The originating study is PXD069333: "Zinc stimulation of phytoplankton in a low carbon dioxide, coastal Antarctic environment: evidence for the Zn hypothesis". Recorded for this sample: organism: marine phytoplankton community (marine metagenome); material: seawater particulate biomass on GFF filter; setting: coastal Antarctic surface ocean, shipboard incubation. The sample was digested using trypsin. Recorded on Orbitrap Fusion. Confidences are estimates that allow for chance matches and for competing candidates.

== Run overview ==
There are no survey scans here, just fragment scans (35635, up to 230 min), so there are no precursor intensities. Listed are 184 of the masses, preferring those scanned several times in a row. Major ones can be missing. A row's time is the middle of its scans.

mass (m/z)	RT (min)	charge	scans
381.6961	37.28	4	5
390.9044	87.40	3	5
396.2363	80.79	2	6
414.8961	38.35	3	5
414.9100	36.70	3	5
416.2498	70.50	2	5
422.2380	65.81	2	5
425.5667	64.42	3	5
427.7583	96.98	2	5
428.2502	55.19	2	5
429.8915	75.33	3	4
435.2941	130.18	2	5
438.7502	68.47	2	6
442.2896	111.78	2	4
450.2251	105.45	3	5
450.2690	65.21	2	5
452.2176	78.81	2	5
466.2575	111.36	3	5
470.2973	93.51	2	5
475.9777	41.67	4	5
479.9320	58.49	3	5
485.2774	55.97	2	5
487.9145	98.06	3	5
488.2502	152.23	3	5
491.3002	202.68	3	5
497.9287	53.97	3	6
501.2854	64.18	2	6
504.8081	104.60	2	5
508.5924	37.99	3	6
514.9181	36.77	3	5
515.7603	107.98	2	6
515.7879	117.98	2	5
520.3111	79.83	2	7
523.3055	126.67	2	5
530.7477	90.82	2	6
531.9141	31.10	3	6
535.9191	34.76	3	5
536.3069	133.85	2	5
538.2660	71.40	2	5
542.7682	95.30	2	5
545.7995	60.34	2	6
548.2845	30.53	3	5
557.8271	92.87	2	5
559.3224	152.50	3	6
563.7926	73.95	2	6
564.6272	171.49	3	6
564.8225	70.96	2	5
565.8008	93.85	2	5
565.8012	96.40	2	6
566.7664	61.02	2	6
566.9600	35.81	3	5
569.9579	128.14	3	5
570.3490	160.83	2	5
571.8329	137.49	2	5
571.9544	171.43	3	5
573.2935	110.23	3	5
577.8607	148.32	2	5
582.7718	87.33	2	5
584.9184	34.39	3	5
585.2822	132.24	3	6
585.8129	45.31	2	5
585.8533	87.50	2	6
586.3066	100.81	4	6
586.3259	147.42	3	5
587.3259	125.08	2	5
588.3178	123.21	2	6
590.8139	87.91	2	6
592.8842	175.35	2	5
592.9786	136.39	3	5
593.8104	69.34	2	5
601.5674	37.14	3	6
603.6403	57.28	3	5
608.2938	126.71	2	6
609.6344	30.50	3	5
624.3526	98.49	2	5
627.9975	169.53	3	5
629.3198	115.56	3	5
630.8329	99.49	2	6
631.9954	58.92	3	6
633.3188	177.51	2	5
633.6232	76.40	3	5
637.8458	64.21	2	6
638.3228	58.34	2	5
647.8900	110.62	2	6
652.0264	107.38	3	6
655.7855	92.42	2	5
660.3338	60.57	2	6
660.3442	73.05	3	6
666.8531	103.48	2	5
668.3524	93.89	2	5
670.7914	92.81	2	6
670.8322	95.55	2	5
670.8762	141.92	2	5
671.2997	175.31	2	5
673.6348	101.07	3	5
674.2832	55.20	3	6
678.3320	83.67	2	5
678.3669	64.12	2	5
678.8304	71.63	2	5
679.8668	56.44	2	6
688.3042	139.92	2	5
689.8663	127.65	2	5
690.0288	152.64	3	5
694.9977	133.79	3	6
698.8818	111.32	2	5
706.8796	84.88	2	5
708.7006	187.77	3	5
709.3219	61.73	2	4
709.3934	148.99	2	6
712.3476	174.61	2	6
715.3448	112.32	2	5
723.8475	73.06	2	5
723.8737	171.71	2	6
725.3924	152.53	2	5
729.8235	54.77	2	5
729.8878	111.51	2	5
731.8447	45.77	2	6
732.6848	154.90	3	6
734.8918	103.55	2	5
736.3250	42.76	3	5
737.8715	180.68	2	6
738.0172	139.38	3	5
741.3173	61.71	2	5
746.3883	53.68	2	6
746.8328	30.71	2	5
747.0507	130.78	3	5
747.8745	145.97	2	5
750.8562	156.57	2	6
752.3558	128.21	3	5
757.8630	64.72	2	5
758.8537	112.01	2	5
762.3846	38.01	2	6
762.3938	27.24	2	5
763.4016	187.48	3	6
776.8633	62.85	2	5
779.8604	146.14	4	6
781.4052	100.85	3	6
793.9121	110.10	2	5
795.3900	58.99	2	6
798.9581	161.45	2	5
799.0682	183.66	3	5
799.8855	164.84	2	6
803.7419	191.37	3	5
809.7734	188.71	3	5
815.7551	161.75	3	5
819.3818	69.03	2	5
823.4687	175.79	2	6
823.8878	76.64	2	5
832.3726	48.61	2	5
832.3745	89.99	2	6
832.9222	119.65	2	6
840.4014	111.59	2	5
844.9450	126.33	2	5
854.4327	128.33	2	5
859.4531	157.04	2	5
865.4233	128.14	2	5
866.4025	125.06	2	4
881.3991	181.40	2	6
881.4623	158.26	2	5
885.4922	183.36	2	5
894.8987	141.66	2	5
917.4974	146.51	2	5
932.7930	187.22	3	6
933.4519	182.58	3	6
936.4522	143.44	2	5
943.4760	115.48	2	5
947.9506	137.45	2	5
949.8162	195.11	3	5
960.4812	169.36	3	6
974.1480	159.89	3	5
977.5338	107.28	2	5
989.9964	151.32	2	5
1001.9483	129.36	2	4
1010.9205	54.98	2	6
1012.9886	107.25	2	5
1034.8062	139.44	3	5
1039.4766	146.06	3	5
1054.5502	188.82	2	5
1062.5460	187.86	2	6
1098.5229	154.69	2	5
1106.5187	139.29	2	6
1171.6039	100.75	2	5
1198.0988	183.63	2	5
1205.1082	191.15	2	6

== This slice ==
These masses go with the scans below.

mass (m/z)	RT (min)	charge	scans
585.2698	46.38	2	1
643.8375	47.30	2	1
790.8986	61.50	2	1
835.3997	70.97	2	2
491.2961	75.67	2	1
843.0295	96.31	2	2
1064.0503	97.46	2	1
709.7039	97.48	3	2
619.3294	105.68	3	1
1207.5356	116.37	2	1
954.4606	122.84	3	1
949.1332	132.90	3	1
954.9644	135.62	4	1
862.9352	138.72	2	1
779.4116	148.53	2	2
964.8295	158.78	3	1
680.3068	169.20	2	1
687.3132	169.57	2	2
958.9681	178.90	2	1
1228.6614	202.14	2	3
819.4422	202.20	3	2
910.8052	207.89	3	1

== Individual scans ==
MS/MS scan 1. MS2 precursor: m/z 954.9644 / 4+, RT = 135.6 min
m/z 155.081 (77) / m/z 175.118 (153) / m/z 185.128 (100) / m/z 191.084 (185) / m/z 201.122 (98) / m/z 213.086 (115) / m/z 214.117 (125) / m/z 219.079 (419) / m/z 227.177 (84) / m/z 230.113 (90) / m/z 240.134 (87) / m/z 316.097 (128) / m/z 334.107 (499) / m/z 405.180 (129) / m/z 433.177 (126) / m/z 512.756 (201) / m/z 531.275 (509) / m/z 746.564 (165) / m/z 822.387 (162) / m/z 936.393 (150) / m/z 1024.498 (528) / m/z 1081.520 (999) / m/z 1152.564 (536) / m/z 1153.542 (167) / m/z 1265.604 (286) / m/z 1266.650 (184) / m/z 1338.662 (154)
Assignments:
- y(5), 531.275
- y(10), 1024.498
- y(10)++, 512.756
- y(11), 1081.520
- y(12), 1152.564
- b(2), 219.079
- b(3), 334.107
- b(4), 433.177
- b(2)-CH4SO, 155.081
- b(3)-H2O, 316.097
- a(2), 191.084
- a(4), 405.180
- internal LA, 185.128
- internal VT, 201.122
ID: M(ox)ADVTSGGLFM(ox)PADSTEKPSEGLVVLAGPGTTHPETGK
Confidence in the match: 60%

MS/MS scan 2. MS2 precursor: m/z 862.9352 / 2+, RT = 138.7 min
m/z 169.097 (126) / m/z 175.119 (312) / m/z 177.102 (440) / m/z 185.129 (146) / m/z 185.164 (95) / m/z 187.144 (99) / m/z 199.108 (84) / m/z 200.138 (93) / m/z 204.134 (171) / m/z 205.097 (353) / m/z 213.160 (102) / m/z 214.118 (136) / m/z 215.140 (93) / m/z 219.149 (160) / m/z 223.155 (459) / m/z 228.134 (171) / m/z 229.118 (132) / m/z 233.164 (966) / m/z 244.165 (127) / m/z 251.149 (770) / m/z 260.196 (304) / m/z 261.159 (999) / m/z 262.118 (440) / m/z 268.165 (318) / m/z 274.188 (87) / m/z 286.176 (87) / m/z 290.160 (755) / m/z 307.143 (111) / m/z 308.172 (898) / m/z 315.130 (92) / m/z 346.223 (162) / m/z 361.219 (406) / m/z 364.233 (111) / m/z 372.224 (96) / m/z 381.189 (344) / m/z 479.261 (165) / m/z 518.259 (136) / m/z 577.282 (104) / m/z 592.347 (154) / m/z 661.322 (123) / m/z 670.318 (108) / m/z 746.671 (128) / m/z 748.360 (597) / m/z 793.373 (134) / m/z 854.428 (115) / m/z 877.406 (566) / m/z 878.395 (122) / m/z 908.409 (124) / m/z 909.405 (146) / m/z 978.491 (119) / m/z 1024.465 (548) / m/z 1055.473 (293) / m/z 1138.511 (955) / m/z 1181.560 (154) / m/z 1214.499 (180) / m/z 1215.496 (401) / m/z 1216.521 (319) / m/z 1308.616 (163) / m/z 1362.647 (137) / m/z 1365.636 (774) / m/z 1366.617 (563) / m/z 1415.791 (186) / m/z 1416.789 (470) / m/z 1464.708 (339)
Assignments:
- y(1), 175.119
- y(2), 274.188
- y(3), 361.219
- y(6), 661.322
- y(7), 748.360
- y(8), 877.406
- y(9), 1024.465
- y(10), 1138.511
- y(12), 1308.616
- y(13), 1365.636
- y(14), 1464.708
- b(2), 261.159
- a(2), 233.164
- prec-NH3++, 854.428
- internal VGG, 214.118
- internal GGL, 228.134
ID: IFVGGLNFESGQDSVR
Confidence in the match: 99%

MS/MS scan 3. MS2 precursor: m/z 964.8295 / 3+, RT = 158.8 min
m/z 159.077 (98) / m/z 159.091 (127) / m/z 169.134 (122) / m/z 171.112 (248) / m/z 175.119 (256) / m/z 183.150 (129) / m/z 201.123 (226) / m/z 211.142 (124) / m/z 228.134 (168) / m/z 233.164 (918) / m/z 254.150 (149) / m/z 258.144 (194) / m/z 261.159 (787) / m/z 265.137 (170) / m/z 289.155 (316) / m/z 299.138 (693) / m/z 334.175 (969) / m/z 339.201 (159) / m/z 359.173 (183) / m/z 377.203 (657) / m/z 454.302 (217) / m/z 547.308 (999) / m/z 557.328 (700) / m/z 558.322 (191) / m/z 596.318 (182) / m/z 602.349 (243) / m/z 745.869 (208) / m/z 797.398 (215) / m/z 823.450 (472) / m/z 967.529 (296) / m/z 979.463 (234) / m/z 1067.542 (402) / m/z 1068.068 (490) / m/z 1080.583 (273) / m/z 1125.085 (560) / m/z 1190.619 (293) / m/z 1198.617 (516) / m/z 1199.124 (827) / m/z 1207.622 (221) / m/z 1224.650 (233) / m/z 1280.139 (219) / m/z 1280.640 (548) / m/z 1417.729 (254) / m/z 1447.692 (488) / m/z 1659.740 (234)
Assignments:
- y(3), 377.203
- y(5), 547.308
- y(7), 823.450
- y(10), 1207.622
- y(19)++, 1125.085
- y(20)++, 1198.617
- y(21)++, 1280.139
- b(2), 171.112
- b(3), 334.175
- y(2)-H2O, 258.144
- y(10)-NH3, 1190.619
- internal PLQ, 339.201
- y(20)++ 13C, 1199.124
- y(21)++ 13C, 1280.640
ID: GLYYFDNSYRPVPLQQQYIGITEK
Confidence in the match: 90%

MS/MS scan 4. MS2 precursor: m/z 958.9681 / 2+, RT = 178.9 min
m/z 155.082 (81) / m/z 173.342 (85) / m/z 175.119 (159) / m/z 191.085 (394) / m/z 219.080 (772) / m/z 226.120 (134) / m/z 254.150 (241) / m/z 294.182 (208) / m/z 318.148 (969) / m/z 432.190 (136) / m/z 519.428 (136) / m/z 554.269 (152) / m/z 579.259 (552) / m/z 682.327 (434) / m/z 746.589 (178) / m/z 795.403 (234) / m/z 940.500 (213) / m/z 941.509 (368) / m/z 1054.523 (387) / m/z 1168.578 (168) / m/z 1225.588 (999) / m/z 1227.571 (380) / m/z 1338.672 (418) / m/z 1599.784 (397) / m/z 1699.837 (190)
Assignments:
- y(2), 294.182
- y(4), 554.269
- y(5), 682.327
- y(6), 795.403
- y(9), 1054.523
- y(10), 1168.578
- y(11), 1225.588
- y(12), 1338.672
- y(14), 1599.784
- b(2), 219.080
- b(3), 318.148
- b(4), 432.190
- b(5), 579.259
- b(2)-CH4SO, 155.082
- b(3)-CH4SO, 254.150
- a(2), 191.085
ID: M(ox)AVNFIGNSTAIQEMFK
Confidence in the match: 99%

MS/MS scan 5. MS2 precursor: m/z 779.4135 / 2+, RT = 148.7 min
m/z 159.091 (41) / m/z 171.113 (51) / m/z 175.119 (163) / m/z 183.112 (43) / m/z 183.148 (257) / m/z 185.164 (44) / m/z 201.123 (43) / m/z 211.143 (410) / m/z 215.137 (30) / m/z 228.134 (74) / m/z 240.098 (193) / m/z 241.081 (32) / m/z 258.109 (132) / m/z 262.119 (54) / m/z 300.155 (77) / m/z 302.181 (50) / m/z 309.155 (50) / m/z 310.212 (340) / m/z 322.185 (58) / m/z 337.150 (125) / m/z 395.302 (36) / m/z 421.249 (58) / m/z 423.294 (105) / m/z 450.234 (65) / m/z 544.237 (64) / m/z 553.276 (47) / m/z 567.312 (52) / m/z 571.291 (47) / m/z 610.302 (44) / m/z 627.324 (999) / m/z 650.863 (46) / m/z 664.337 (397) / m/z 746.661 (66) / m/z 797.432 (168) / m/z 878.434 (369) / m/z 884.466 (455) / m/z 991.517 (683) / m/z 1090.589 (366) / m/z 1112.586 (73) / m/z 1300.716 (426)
Assignments:
- y(1), 175.119
- y(2), 322.185
- y(3), 421.249
- y(6), 664.337
- y(8), 878.434
- y(9), 991.517
- y(10), 1090.589
- y(12), 1300.716
- y(12)++, 650.863
- b(2), 258.109
- b(5), 567.312
- b(2)-H2O, 240.098
- b(2)-NH3, 241.081
- b(3)-H2O, 337.150
- b(4)-H2O, 450.234
- internal PL-CO, 183.148
- internal PL, 211.143
- internal PLV, 310.212
- internal PLVL, 423.294
ID: EQPLVLVDGGEVFR
Confidence in the match: 99%

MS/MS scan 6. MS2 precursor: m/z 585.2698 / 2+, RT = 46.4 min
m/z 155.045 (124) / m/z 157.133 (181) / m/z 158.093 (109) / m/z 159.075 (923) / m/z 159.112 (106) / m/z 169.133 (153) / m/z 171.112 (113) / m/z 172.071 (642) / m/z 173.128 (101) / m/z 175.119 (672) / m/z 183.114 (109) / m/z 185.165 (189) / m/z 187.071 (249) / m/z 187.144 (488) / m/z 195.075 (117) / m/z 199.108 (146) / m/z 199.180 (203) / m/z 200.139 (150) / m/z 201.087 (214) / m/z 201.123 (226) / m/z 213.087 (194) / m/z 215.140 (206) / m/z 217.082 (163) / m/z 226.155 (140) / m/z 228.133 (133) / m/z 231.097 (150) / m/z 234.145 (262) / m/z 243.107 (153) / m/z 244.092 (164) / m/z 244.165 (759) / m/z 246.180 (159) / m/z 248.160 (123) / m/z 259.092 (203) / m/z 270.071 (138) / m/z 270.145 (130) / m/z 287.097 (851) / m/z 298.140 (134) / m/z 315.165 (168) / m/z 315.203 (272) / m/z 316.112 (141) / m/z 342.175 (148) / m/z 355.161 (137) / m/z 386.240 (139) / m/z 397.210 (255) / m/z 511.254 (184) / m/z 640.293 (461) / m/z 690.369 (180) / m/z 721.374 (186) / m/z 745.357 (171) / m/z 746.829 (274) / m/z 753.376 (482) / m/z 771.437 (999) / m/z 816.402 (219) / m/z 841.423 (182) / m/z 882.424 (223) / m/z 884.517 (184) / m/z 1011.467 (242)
Assignments:
- y(2), 234.145
- y(3), 397.210
- y(4), 511.254
- y(5), 640.293
- y(6), 753.376
- y(7), 882.424
- y(8), 1011.467
- b(2), 159.075
ID: SAEELENYSK
Confidence in the match: 99%

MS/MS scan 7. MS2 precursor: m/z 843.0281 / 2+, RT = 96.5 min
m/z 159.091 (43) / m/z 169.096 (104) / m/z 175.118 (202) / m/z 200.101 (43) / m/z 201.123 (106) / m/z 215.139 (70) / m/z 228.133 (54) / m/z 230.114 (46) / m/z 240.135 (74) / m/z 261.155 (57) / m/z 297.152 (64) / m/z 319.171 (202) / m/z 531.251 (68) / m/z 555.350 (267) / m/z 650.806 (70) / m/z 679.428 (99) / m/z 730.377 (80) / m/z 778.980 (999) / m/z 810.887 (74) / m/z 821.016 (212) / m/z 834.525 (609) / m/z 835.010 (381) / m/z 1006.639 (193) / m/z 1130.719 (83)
Assignments:
- y(5), 555.350
- y(9), 1006.639
- b(2), 169.096
- b(3), 240.135
- b(4), 297.152
- b(7), 679.428
- b(11), 1130.719
- prec-NH3++, 834.525
- internal AAG, 200.101
ID: PAAGLLRPVVRPPTIK
Confidence in the match: 80%

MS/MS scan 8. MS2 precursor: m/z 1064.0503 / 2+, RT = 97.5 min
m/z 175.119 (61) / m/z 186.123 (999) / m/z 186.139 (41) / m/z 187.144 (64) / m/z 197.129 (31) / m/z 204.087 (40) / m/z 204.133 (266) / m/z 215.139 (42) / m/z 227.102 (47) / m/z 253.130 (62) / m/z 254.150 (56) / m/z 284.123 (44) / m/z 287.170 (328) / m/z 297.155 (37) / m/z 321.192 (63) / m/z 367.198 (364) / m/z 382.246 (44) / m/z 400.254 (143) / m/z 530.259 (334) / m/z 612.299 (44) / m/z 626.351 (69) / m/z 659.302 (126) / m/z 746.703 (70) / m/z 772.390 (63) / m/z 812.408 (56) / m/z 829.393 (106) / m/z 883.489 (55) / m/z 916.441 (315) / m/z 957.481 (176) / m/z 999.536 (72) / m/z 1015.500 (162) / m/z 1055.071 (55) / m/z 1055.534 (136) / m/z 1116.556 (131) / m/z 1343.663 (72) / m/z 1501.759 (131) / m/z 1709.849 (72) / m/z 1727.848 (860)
Assignments:
- y(2), 204.133
- y(3), 367.198
- y(4), 530.259
- y(5), 659.302
- y(6), 772.390
- y(8), 916.441
- y(9), 1015.500
- y(10), 1116.556
- y(14), 1501.759
- y(16), 1727.848
- b(2), 215.139
- b(4), 400.254
- b(6), 626.351
- b(9), 883.489
- y(2)-H2O, 186.123
- y(16)-H2O, 1709.849
- b(2)-H2O, 197.129
- b(3)-H2O, 254.150
- b(4)-H2O, 382.246
- a(2), 187.144
- prec-NH3++, 1055.534
- internal PE, 227.102
- internal PEG, 284.123
- internal TGK, 287.170
- internal PEGTVQ, 612.299
ID: LTGKPEGTVQTVSGLEYYGK
Confidence in the match: 99%

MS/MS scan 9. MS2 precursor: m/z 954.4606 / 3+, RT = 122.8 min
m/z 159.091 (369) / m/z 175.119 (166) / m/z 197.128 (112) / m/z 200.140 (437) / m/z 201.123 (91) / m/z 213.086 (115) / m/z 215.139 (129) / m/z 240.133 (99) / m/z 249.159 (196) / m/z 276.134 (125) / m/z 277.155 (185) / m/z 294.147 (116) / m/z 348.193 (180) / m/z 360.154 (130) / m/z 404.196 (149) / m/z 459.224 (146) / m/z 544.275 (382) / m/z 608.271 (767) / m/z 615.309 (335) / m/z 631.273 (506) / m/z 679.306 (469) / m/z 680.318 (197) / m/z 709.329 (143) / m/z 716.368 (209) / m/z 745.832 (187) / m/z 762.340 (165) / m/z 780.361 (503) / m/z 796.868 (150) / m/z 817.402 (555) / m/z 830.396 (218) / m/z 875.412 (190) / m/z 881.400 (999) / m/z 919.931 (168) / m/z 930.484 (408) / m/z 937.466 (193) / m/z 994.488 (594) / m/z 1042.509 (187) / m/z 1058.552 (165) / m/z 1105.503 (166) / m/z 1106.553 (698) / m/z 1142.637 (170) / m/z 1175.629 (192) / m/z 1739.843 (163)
Assignments:
- y(2), 294.147
- y(5), 608.271
- y(6), 679.306
- y(7), 780.361
- y(8), 881.400
- y(9), 994.488
- b(2), 277.155
- b(3), 348.193
- b(10), 1106.553
- b(17), 1739.843
- y(3)-H2O, 404.196
- y(5)-CH4SO, 544.275
- y(6)-CH4SO, 615.309
- y(7)-H2O, 762.340
- y(8)-CH4SO, 817.402
- y(9)-CH4SO, 930.484
- y(10)-CH4SO, 1058.552
- y(10)-NH3, 1105.503
- b(14)-NH3++, 709.329
- a(2), 249.159
- internal LT-H2O, 197.128
- internal AK, 200.140
- internal PD, 213.086
- internal LT, 215.139
- internal FQ, 276.134
- internal PDF, 360.154
- internal PDFV, 459.224
- internal PDFVGD, 631.273
ID: IYAKPDFVGDPSSGGTFQLTTAGEQM(ox)K
Confidence in the match: 90%

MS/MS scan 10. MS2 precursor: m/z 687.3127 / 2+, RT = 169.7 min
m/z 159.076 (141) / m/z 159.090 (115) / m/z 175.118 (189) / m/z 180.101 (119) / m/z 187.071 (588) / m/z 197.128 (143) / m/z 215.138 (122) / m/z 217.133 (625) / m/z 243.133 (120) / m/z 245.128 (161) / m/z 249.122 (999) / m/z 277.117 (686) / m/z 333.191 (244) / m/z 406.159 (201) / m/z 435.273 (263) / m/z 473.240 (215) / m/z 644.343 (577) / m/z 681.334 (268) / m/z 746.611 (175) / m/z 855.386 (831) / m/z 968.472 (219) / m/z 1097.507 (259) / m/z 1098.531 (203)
Assignments:
- y(1), 175.118
- y(3), 435.273
- y(5), 681.334
- y(6), 855.386
- y(7), 968.472
- y(8), 1097.507
- b(2), 277.117
- b(3), 406.159
- a(2), 249.122
- internal EL-CO, 215.138
- internal EL, 243.133
ID: FEELC(pam)MDLFR
Confidence in the match: 90%

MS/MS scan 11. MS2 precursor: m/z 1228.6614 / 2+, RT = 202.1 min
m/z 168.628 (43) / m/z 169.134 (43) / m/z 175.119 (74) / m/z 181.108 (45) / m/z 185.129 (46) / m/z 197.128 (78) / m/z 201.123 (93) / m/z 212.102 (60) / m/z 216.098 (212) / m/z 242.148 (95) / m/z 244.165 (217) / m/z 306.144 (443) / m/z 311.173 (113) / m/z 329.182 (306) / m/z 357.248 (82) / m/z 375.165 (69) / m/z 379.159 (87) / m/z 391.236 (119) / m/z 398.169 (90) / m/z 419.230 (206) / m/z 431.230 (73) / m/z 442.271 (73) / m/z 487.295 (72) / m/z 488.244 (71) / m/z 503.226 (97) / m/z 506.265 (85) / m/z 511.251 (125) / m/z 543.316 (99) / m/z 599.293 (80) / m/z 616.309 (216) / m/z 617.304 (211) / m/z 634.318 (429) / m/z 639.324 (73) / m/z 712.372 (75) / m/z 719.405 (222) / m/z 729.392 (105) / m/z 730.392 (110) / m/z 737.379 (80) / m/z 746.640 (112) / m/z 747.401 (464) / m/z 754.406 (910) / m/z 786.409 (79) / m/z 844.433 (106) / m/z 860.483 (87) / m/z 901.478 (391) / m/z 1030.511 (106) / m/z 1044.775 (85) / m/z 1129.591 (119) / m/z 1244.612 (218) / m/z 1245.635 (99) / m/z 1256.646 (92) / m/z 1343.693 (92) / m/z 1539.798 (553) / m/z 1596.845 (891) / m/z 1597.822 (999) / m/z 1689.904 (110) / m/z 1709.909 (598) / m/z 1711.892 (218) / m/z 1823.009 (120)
Assignments:
- y(2), 244.165
- y(3), 357.248
- y(5), 543.316
- y(7), 754.406
- y(8), 901.478
- y(9), 1030.511
- y(10), 1129.591
- y(11), 1244.612
- y(12), 1343.693
- y(14), 1539.798
- y(15), 1596.845
- y(16), 1709.909
- y(17), 1823.009
- b(3), 306.144
- b(4), 419.230
- b(5), 506.265
- b(6), 634.318
- b(7), 747.401
- b(8), 860.483
- y(7)-NH3, 737.379
- b(5)-H2O, 488.244
- b(6)-H2O, 616.309
- b(6)-NH3, 617.304
- b(7)-H2O, 729.392
- b(7)-NH3, 730.392
- a(4), 391.236
- a(7), 719.405
- internal PV-CO, 169.134
- internal PV, 197.128
- internal IS, 201.123
- internal PN, 212.102
- internal SQ, 216.098
- internal QI, 242.148
- internal ISQ-H2O, 311.173
- internal ISQ, 329.182
- internal PNGE, 398.169
- internal PNGEL, 511.251
ID: TGFISQIIGPVVDVEFPNGELPK
Confidence in the match: 99%

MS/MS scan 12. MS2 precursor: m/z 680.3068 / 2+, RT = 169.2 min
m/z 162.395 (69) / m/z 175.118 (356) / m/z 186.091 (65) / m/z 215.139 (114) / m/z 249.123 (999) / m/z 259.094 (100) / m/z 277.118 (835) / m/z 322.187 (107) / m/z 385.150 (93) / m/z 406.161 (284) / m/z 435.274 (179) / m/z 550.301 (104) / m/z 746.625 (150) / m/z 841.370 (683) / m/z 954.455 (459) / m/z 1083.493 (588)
Relative to scan 10, this peptide measures about 14.01 Da lighter. Recurring here: that scan's b(2), b(3), y(1) and y(3). Shifted by that mass: scan 10's y(6) to 841.370, y(7) to 954.455, y(8) to 1083.493.
Assignments:
- y(1), 175.118
- y(2), 322.187
- y(3), 435.274
- y(4), 550.301
- y(6), 841.370
- y(7), 954.455
- y(8), 1083.493
- b(2), 277.118
- b(3), 406.161
- a(2), 249.123
- internal EE, 259.094
ID: FEELC(cam)MDLFR
Confidence in the match: 99%

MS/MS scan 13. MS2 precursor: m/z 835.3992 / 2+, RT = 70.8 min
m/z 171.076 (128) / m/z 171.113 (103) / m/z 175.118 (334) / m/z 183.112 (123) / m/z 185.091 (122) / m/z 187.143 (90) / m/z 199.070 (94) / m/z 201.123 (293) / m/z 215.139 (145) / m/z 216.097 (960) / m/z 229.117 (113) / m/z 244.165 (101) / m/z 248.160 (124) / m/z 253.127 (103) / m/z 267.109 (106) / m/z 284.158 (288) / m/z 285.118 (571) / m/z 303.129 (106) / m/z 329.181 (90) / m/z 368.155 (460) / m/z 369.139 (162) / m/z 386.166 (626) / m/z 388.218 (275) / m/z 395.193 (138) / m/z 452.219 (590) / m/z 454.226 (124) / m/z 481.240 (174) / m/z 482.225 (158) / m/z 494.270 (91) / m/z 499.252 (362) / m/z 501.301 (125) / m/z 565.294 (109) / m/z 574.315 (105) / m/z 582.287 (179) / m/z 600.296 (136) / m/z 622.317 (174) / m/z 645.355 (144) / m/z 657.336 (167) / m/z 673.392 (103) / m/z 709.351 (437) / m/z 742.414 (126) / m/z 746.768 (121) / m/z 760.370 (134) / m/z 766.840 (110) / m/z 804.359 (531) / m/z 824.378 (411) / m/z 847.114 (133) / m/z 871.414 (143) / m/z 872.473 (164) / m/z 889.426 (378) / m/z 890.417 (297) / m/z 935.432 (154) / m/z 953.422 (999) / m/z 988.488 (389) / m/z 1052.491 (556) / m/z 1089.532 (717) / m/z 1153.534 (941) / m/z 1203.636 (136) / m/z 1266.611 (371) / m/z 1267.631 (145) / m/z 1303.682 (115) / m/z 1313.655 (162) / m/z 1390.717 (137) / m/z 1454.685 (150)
Assignments:
- y(2), 248.160
- y(3), 395.193
- y(4), 452.219
- y(5), 565.294
- y(6), 622.317
- y(7), 709.351
- y(8), 824.378
- y(9), 953.422
- y(10), 1052.491
- y(11), 1153.534
- y(12), 1266.611
- y(14), 1454.685
- b(2), 216.097
- b(3), 303.129
- y(4)-CH4SO, 388.218
- y(5)-CH4SO, 501.301
- y(7)-CH4SO, 645.355
- y(9)-CH4SO, 889.426
- y(10)-CH4SO, 988.488
- y(11)-CH4SO, 1089.532
- b(2)-NH3, 199.070
- b(3)-H2O, 285.118
- b(4)-H2O, 386.166
- b(5)-H2O, 499.252
- b(6)-H2O, 600.296
- internal GI, 171.113
- internal TV-H2O, 183.112
- internal TL-CO, 187.143
- internal TV, 201.123
- internal TL, 215.139
- internal VE, 229.117
ID: TNSTLTVEDSGIGM(ox)TK
Confidence in the match: 75%

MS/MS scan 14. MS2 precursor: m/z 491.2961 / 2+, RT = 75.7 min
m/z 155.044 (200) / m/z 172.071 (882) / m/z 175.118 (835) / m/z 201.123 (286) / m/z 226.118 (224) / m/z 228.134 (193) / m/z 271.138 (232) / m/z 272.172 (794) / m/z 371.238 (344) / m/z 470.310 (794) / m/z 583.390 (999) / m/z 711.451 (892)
Assignments:
- y(1), 175.118
- y(2), 272.172
- y(5), 583.390
- y(6), 711.451
- b(2), 172.071
- b(3), 271.138
- b(2)-NH3, 155.044
- internal VQ, 228.134
ID: GNVQVVIPR
Confidence in the match: 98%

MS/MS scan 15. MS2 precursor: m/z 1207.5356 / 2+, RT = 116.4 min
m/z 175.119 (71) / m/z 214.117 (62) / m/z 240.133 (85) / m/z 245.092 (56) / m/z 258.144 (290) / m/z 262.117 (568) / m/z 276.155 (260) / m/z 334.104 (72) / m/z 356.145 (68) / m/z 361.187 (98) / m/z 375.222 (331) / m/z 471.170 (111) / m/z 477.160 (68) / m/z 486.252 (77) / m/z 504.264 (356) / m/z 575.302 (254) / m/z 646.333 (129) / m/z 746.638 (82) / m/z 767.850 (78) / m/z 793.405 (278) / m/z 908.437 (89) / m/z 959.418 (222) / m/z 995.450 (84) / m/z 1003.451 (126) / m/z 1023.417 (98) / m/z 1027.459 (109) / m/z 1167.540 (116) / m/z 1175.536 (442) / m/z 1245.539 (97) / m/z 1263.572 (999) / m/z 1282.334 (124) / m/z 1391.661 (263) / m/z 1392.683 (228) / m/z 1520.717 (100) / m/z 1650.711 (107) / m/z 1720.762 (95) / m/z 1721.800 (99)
Assignments:
- y(2), 276.155
- y(3), 375.222
- y(4), 504.264
- y(5), 575.302
- y(6), 646.333
- y(7), 793.405
- y(8), 908.437
- y(11), 1263.572
- y(12), 1391.661
- y(13), 1520.717
- y(15), 1720.762
- y(18)++, 1027.459
- b(2), 262.117
- b(3), 361.187
- b(9), 1023.417
- y(2)-H2O, 258.144
- y(4)-H2O, 486.252
- y(11)-H2O, 1245.539
- y(18)-CH4SO++, 995.450
- b(2)-NH3, 245.092
- prec-CH4SO++, 1175.536
- internal NV, 214.117
- internal GEM(ox), 334.104
- internal PEE, 356.145
- internal PEED, 471.170
- internal EM(ox)AE, 477.160
ID: FNVGEM(ox)AEEKPEEDFAAEVEK
Confidence in the match: 99%

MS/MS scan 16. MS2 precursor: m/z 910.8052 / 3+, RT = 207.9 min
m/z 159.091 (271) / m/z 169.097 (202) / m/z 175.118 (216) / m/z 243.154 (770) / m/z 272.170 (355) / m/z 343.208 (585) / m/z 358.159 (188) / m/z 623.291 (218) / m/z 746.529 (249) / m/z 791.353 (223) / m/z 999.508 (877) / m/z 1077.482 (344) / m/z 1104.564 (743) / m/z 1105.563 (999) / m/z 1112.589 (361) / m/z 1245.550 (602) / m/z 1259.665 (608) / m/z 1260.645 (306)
Assignments:
- y(1), 175.118
- y(2), 272.170
- y(3), 343.208
- y(9), 999.508
- y(10), 1112.589
- y(11), 1259.665
- b(10), 1077.482
- b(12)++, 623.291
- internal AP, 169.097
- internal IDE, 358.159
ID: TAFDKAEENAPAIIFIDEIDAIAPR
Confidence in the match: 90%

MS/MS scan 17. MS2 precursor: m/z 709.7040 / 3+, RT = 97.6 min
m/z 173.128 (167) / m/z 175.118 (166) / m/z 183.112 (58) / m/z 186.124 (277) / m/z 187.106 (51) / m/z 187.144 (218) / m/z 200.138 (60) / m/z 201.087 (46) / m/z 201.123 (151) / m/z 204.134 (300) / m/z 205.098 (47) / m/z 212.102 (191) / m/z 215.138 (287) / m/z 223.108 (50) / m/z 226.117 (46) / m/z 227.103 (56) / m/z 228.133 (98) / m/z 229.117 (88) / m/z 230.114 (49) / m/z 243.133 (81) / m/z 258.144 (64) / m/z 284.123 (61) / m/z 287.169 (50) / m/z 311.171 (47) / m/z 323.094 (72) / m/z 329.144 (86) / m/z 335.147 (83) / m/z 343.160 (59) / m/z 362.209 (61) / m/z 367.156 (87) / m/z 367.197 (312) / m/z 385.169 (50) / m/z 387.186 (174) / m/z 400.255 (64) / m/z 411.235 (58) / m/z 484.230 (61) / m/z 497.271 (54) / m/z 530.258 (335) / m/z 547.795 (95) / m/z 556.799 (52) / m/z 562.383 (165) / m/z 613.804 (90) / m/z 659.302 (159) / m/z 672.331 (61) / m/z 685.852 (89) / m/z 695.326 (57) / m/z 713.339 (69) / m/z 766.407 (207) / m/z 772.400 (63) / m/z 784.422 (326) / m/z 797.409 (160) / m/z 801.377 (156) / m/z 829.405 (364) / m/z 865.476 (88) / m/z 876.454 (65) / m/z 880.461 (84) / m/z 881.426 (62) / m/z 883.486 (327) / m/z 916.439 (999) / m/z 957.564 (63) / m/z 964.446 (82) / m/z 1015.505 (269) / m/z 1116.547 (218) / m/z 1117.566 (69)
The same neutral mass as scan 8, in a different charge state and at about the same time. Recurring here: scan 8's b(9), y(2), y(3), y(4), y(5), y(8), y(9) and y(10).
Assignments:
- y(2), 204.134
- y(3), 367.197
- y(4), 530.258
- y(5), 659.302
- y(7), 829.405
- y(8), 916.439
- y(9), 1015.505
- y(10), 1116.547
- b(2), 215.138
- b(4), 400.255
- b(8), 784.422
- b(9), 883.486
- b(11)++, 556.799
- y(2)-H2O, 186.124
- y(2)-NH3, 187.106
- y(11)-H2O++, 613.804
- b(8)-H2O, 766.407
- b(9)-H2O, 865.476
- b(10)-H2O++, 497.271
- b(11)-H2O++, 547.795
- a(2), 187.144
- internal TV-CO, 173.128
- internal TV-H2O, 183.112
- internal VQ-CO, 200.138
- internal TV, 201.123
- internal QT-H2O, 212.102
- internal PE, 227.103
- internal VQ, 228.133
- internal QT, 230.114
- internal LE, 243.133
- internal GTV, 258.144
- internal PEG, 284.123
- internal TGK, 287.169
- internal PEGT, 385.169
- internal EGTV, 387.186
ID: LTGKPEGTVQTVSGLEYYGK
Confidence in the match: 99%

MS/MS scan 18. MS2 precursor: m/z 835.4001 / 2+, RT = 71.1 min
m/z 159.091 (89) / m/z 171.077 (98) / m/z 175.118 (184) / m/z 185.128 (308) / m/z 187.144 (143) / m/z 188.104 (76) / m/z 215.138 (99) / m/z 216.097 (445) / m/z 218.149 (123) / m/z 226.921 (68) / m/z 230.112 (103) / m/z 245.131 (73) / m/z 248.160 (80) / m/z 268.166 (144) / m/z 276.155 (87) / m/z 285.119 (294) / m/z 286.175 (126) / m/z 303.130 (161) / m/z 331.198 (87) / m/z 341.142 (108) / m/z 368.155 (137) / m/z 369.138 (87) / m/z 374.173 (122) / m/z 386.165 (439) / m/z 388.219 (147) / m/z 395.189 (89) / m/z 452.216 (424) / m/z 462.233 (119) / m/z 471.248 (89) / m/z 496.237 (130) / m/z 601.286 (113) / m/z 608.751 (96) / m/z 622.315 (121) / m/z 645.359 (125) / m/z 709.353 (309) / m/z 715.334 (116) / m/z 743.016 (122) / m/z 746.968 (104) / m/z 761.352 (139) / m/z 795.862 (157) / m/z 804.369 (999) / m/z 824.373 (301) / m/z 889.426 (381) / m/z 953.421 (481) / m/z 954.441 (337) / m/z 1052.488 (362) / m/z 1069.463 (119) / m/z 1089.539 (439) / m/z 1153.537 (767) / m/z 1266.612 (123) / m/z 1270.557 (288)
Assignments:
- y(2), 248.160
- y(3), 395.189
- y(4), 452.216
- y(6), 622.315
- y(7), 709.353
- y(8), 824.373
- y(9), 953.421
- y(10), 1052.488
- y(11), 1153.537
- y(12), 1266.612
- b(2), 216.097
- b(3), 303.130
- y(3)-CH4SO, 331.198
- y(4)-CH4SO, 388.219
- y(7)-CH4SO, 645.359
- y(9)-CH4SO, 889.426
- y(11)-CH4SO, 1089.539
- b(3)-H2O, 285.119
- b(4)-H2O, 386.165
- b(6)-NH3, 601.286
- a(2), 188.104
- internal TL-CO, 187.144
- internal TL, 215.138
ID: TNSTLTVEDSGIGM(ox)TK
Confidence in the match: 75%

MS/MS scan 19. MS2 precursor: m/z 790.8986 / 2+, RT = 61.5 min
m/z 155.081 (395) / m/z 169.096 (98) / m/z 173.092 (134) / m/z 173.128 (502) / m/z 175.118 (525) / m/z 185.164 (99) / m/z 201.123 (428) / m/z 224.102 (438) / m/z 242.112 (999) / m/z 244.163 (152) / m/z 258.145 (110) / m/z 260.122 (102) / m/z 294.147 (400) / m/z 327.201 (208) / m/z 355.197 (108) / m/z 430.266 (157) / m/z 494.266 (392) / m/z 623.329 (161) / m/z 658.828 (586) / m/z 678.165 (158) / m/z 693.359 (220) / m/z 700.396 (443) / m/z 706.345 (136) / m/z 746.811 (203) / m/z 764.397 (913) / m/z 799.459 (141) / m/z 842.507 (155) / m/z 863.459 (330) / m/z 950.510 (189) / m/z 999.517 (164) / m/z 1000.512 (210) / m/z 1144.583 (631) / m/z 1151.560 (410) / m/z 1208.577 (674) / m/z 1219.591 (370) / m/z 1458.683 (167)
Assignments:
- y(2), 294.147
- y(4), 494.266
- y(6), 693.359
- y(7), 764.397
- y(8), 863.459
- y(9), 950.510
- y(11), 1151.560
- y(12), 1208.577
- b(2), 173.092
- b(3), 260.122
- y(4)-CH4SO, 430.266
- y(7)-CH4SO, 700.396
- b(2)-H2O, 155.081
- b(3)-H2O, 242.112
- b(4)-H2O, 355.197
- internal SI-CO, 173.128
- internal SI, 201.123
- internal SIG, 258.145
ID: ATSIGSNSVAAQSLM(ox)K
Confidence in the match: 99%

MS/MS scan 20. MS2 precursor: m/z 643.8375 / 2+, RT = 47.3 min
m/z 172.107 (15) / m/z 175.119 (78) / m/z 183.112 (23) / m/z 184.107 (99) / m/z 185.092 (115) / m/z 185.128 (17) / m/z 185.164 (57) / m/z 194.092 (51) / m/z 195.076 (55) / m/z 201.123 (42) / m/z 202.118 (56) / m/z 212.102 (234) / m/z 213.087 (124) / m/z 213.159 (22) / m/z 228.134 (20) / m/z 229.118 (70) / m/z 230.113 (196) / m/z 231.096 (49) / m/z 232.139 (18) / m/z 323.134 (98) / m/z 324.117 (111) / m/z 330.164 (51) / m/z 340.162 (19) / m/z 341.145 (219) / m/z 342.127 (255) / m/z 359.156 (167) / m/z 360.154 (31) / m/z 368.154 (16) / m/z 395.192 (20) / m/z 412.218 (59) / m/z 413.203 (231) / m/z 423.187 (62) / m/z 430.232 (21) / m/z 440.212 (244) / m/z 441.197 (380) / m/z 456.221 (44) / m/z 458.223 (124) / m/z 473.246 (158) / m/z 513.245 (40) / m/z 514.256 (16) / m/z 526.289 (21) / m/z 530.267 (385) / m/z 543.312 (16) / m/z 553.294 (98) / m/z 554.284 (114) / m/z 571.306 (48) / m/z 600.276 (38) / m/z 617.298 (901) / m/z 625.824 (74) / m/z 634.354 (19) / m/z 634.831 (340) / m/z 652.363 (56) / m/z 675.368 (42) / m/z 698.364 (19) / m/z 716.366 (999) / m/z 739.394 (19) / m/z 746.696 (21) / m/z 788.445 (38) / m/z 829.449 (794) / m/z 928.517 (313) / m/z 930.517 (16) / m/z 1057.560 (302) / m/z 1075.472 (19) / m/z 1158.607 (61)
Assignments:
- y(1), 175.119
- y(2), 232.139
- y(5), 473.246
- y(6), 530.267
- y(7), 617.298
- y(8), 716.366
- y(9), 829.449
- y(10), 928.517
- y(11), 1057.560
- y(12), 1158.607
- b(2), 230.113
- b(3), 359.156
- b(4), 458.223
- b(5), 571.306
- y(5)-NH3, 456.221
- y(6)-NH3, 513.245
- y(7)-NH3, 600.276
- b(2)-H2O, 212.102
- b(2)-NH3, 213.087
- b(3)-H2O, 341.145
- b(3)-NH3, 342.127
- b(4)-H2O, 440.212
- b(4)-NH3, 441.197
- b(5)-H2O, 553.294
- b(5)-NH3, 554.284
- b(6)-H2O, 652.363
- b(7)-H2O, 739.394
- a(2), 202.118
- a(4), 430.232
- a(5), 543.312
- prec-H2O++, 634.831
- internal VI-CO, 185.164
- internal EV-CO, 201.123
- internal VI, 213.159
- internal EV, 229.118
- internal TE, 231.096
- internal TEV, 330.164
ID: QTEVIVSGPGSGR
Confidence in the match: 99%

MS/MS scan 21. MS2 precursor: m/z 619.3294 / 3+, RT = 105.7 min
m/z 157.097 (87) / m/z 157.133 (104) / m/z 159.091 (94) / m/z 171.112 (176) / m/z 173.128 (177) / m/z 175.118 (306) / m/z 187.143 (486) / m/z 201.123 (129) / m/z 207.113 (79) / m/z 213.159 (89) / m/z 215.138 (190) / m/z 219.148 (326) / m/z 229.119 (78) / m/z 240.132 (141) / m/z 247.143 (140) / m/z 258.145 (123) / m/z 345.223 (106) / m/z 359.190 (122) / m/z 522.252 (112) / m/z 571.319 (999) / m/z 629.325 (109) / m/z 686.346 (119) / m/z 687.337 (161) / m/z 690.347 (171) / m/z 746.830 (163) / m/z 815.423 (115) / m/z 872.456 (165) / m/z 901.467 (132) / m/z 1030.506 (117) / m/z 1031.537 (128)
Assignments:
- y(1), 175.118
- y(3), 345.223
- y(5), 571.319
- y(6), 686.346
- y(8), 901.467
- y(9), 1030.506
- y(11)++, 629.325
- b(2), 171.112
- b(3), 258.145
- b(3)-H2O, 240.132
- internal SL-CO, 173.128
- internal SL, 201.123
- internal LD, 229.119
ID: IGSLLDVQESKDPEGLR
Confidence in the match: 99%

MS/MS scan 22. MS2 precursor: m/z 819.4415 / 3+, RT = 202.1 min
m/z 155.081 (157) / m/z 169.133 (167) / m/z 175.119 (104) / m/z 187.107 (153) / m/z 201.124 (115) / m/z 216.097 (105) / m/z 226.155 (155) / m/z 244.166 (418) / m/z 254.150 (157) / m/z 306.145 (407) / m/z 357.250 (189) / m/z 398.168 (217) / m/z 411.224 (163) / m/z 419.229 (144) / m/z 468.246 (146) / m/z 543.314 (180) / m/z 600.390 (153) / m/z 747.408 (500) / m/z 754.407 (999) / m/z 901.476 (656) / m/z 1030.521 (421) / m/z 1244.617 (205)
Same neutral mass as scan 11, at another charge and at about the same time. Shared peaks include scan 11's b(7), y(2), y(3), y(5), y(7), y(8), y(9) and y(11).
Assignments:
- y(2), 244.166
- y(3), 357.250
- y(5), 543.314
- y(7), 754.407
- y(8), 901.476
- y(9), 1030.521
- y(11), 1244.617
- b(3), 306.145
- b(4), 419.229
- b(7), 747.408
- y(2)-H2O, 226.155
- internal GP, 155.081
- internal IS, 201.124
- internal SQ, 216.097
- internal GPV, 254.150
- internal PNGE, 398.168
- internal PVVD, 411.224
ID: TGFISQIIGPVVDVEFPNGELPK
Confidence in the match: 90%

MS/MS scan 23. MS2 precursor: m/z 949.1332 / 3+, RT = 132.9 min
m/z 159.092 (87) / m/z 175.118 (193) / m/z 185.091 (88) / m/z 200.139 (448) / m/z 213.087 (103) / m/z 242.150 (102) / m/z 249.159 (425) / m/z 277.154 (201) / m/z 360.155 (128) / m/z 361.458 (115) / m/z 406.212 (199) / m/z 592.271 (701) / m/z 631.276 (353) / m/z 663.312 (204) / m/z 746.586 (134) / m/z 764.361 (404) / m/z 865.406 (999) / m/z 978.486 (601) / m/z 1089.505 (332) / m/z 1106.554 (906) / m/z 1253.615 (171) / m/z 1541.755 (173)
Relative to scan 9, this peptide measures about 15.98 Da lighter. Recurring here: scan 9's b(2) and b(10). Moved by the same mass: scan 9's y(6) to 663.312, y(7) to 764.361, y(8) to 865.406, y(9) to 978.486.
Assignments:
- y(3), 406.212
- y(5), 592.271
- y(6), 663.312
- y(7), 764.361
- y(8), 865.406
- y(9), 978.486
- y(11), 1253.615
- b(2), 277.154
- b(10), 1106.554
- b(10)-NH3, 1089.505
- a(2), 249.159
- internal PS, 185.091
- internal AK, 200.139
- internal PD, 213.087
- internal QL, 242.150
- internal PDF, 360.155
ID: IYAKPDFVGDPSSGGTFQLTTAGEQMK
Confidence in the match: 90%

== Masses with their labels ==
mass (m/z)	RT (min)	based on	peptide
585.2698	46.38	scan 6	SAEELENYSK
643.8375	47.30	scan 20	QTEVIVSGPGSGR
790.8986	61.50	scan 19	ATSIGSNSVAAQSLM(ox)K
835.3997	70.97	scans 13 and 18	TNSTLTVEDSGIGM(ox)TK (uncertain)
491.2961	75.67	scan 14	GNVQVVIPR
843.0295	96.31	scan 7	PAAGLLRPVVRPPTIK (uncertain)
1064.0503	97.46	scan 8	LTGKPEGTVQTVSGLEYYGK
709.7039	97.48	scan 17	LTGKPEGTVQTVSGLEYYGK
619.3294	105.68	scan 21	IGSLLDVQESKDPEGLR
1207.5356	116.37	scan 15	FNVGEM(ox)AEEKPEEDFAAEVEK
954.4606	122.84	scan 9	IYAKPDFVGDPSSGGTFQLTTAGEQM(ox)K
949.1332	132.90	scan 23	IYAKPDFVGDPSSGGTFQLTTAGEQMK
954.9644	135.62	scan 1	M(ox)ADVTSGGLFM(ox)PADSTEKPSEGLVVLAGPGTTHPETGK (uncertain)
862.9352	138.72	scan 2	IFVGGLNFESGQDSVR
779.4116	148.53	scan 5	EQPLVLVDGGEVFR
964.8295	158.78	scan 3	GLYYFDNSYRPVPLQQQYIGITEK
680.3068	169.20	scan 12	FEELC(cam)MDLFR
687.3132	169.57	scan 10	FEELC(pam)MDLFR
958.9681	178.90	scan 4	M(ox)AVNFIGNSTAIQEMFK
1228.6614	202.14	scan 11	TGFISQIIGPVVDVEFPNGELPK
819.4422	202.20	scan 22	TGFISQIIGPVVDVEFPNGELPK
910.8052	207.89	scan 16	TAFDKAEENAPAIIFIDEIDAIAPR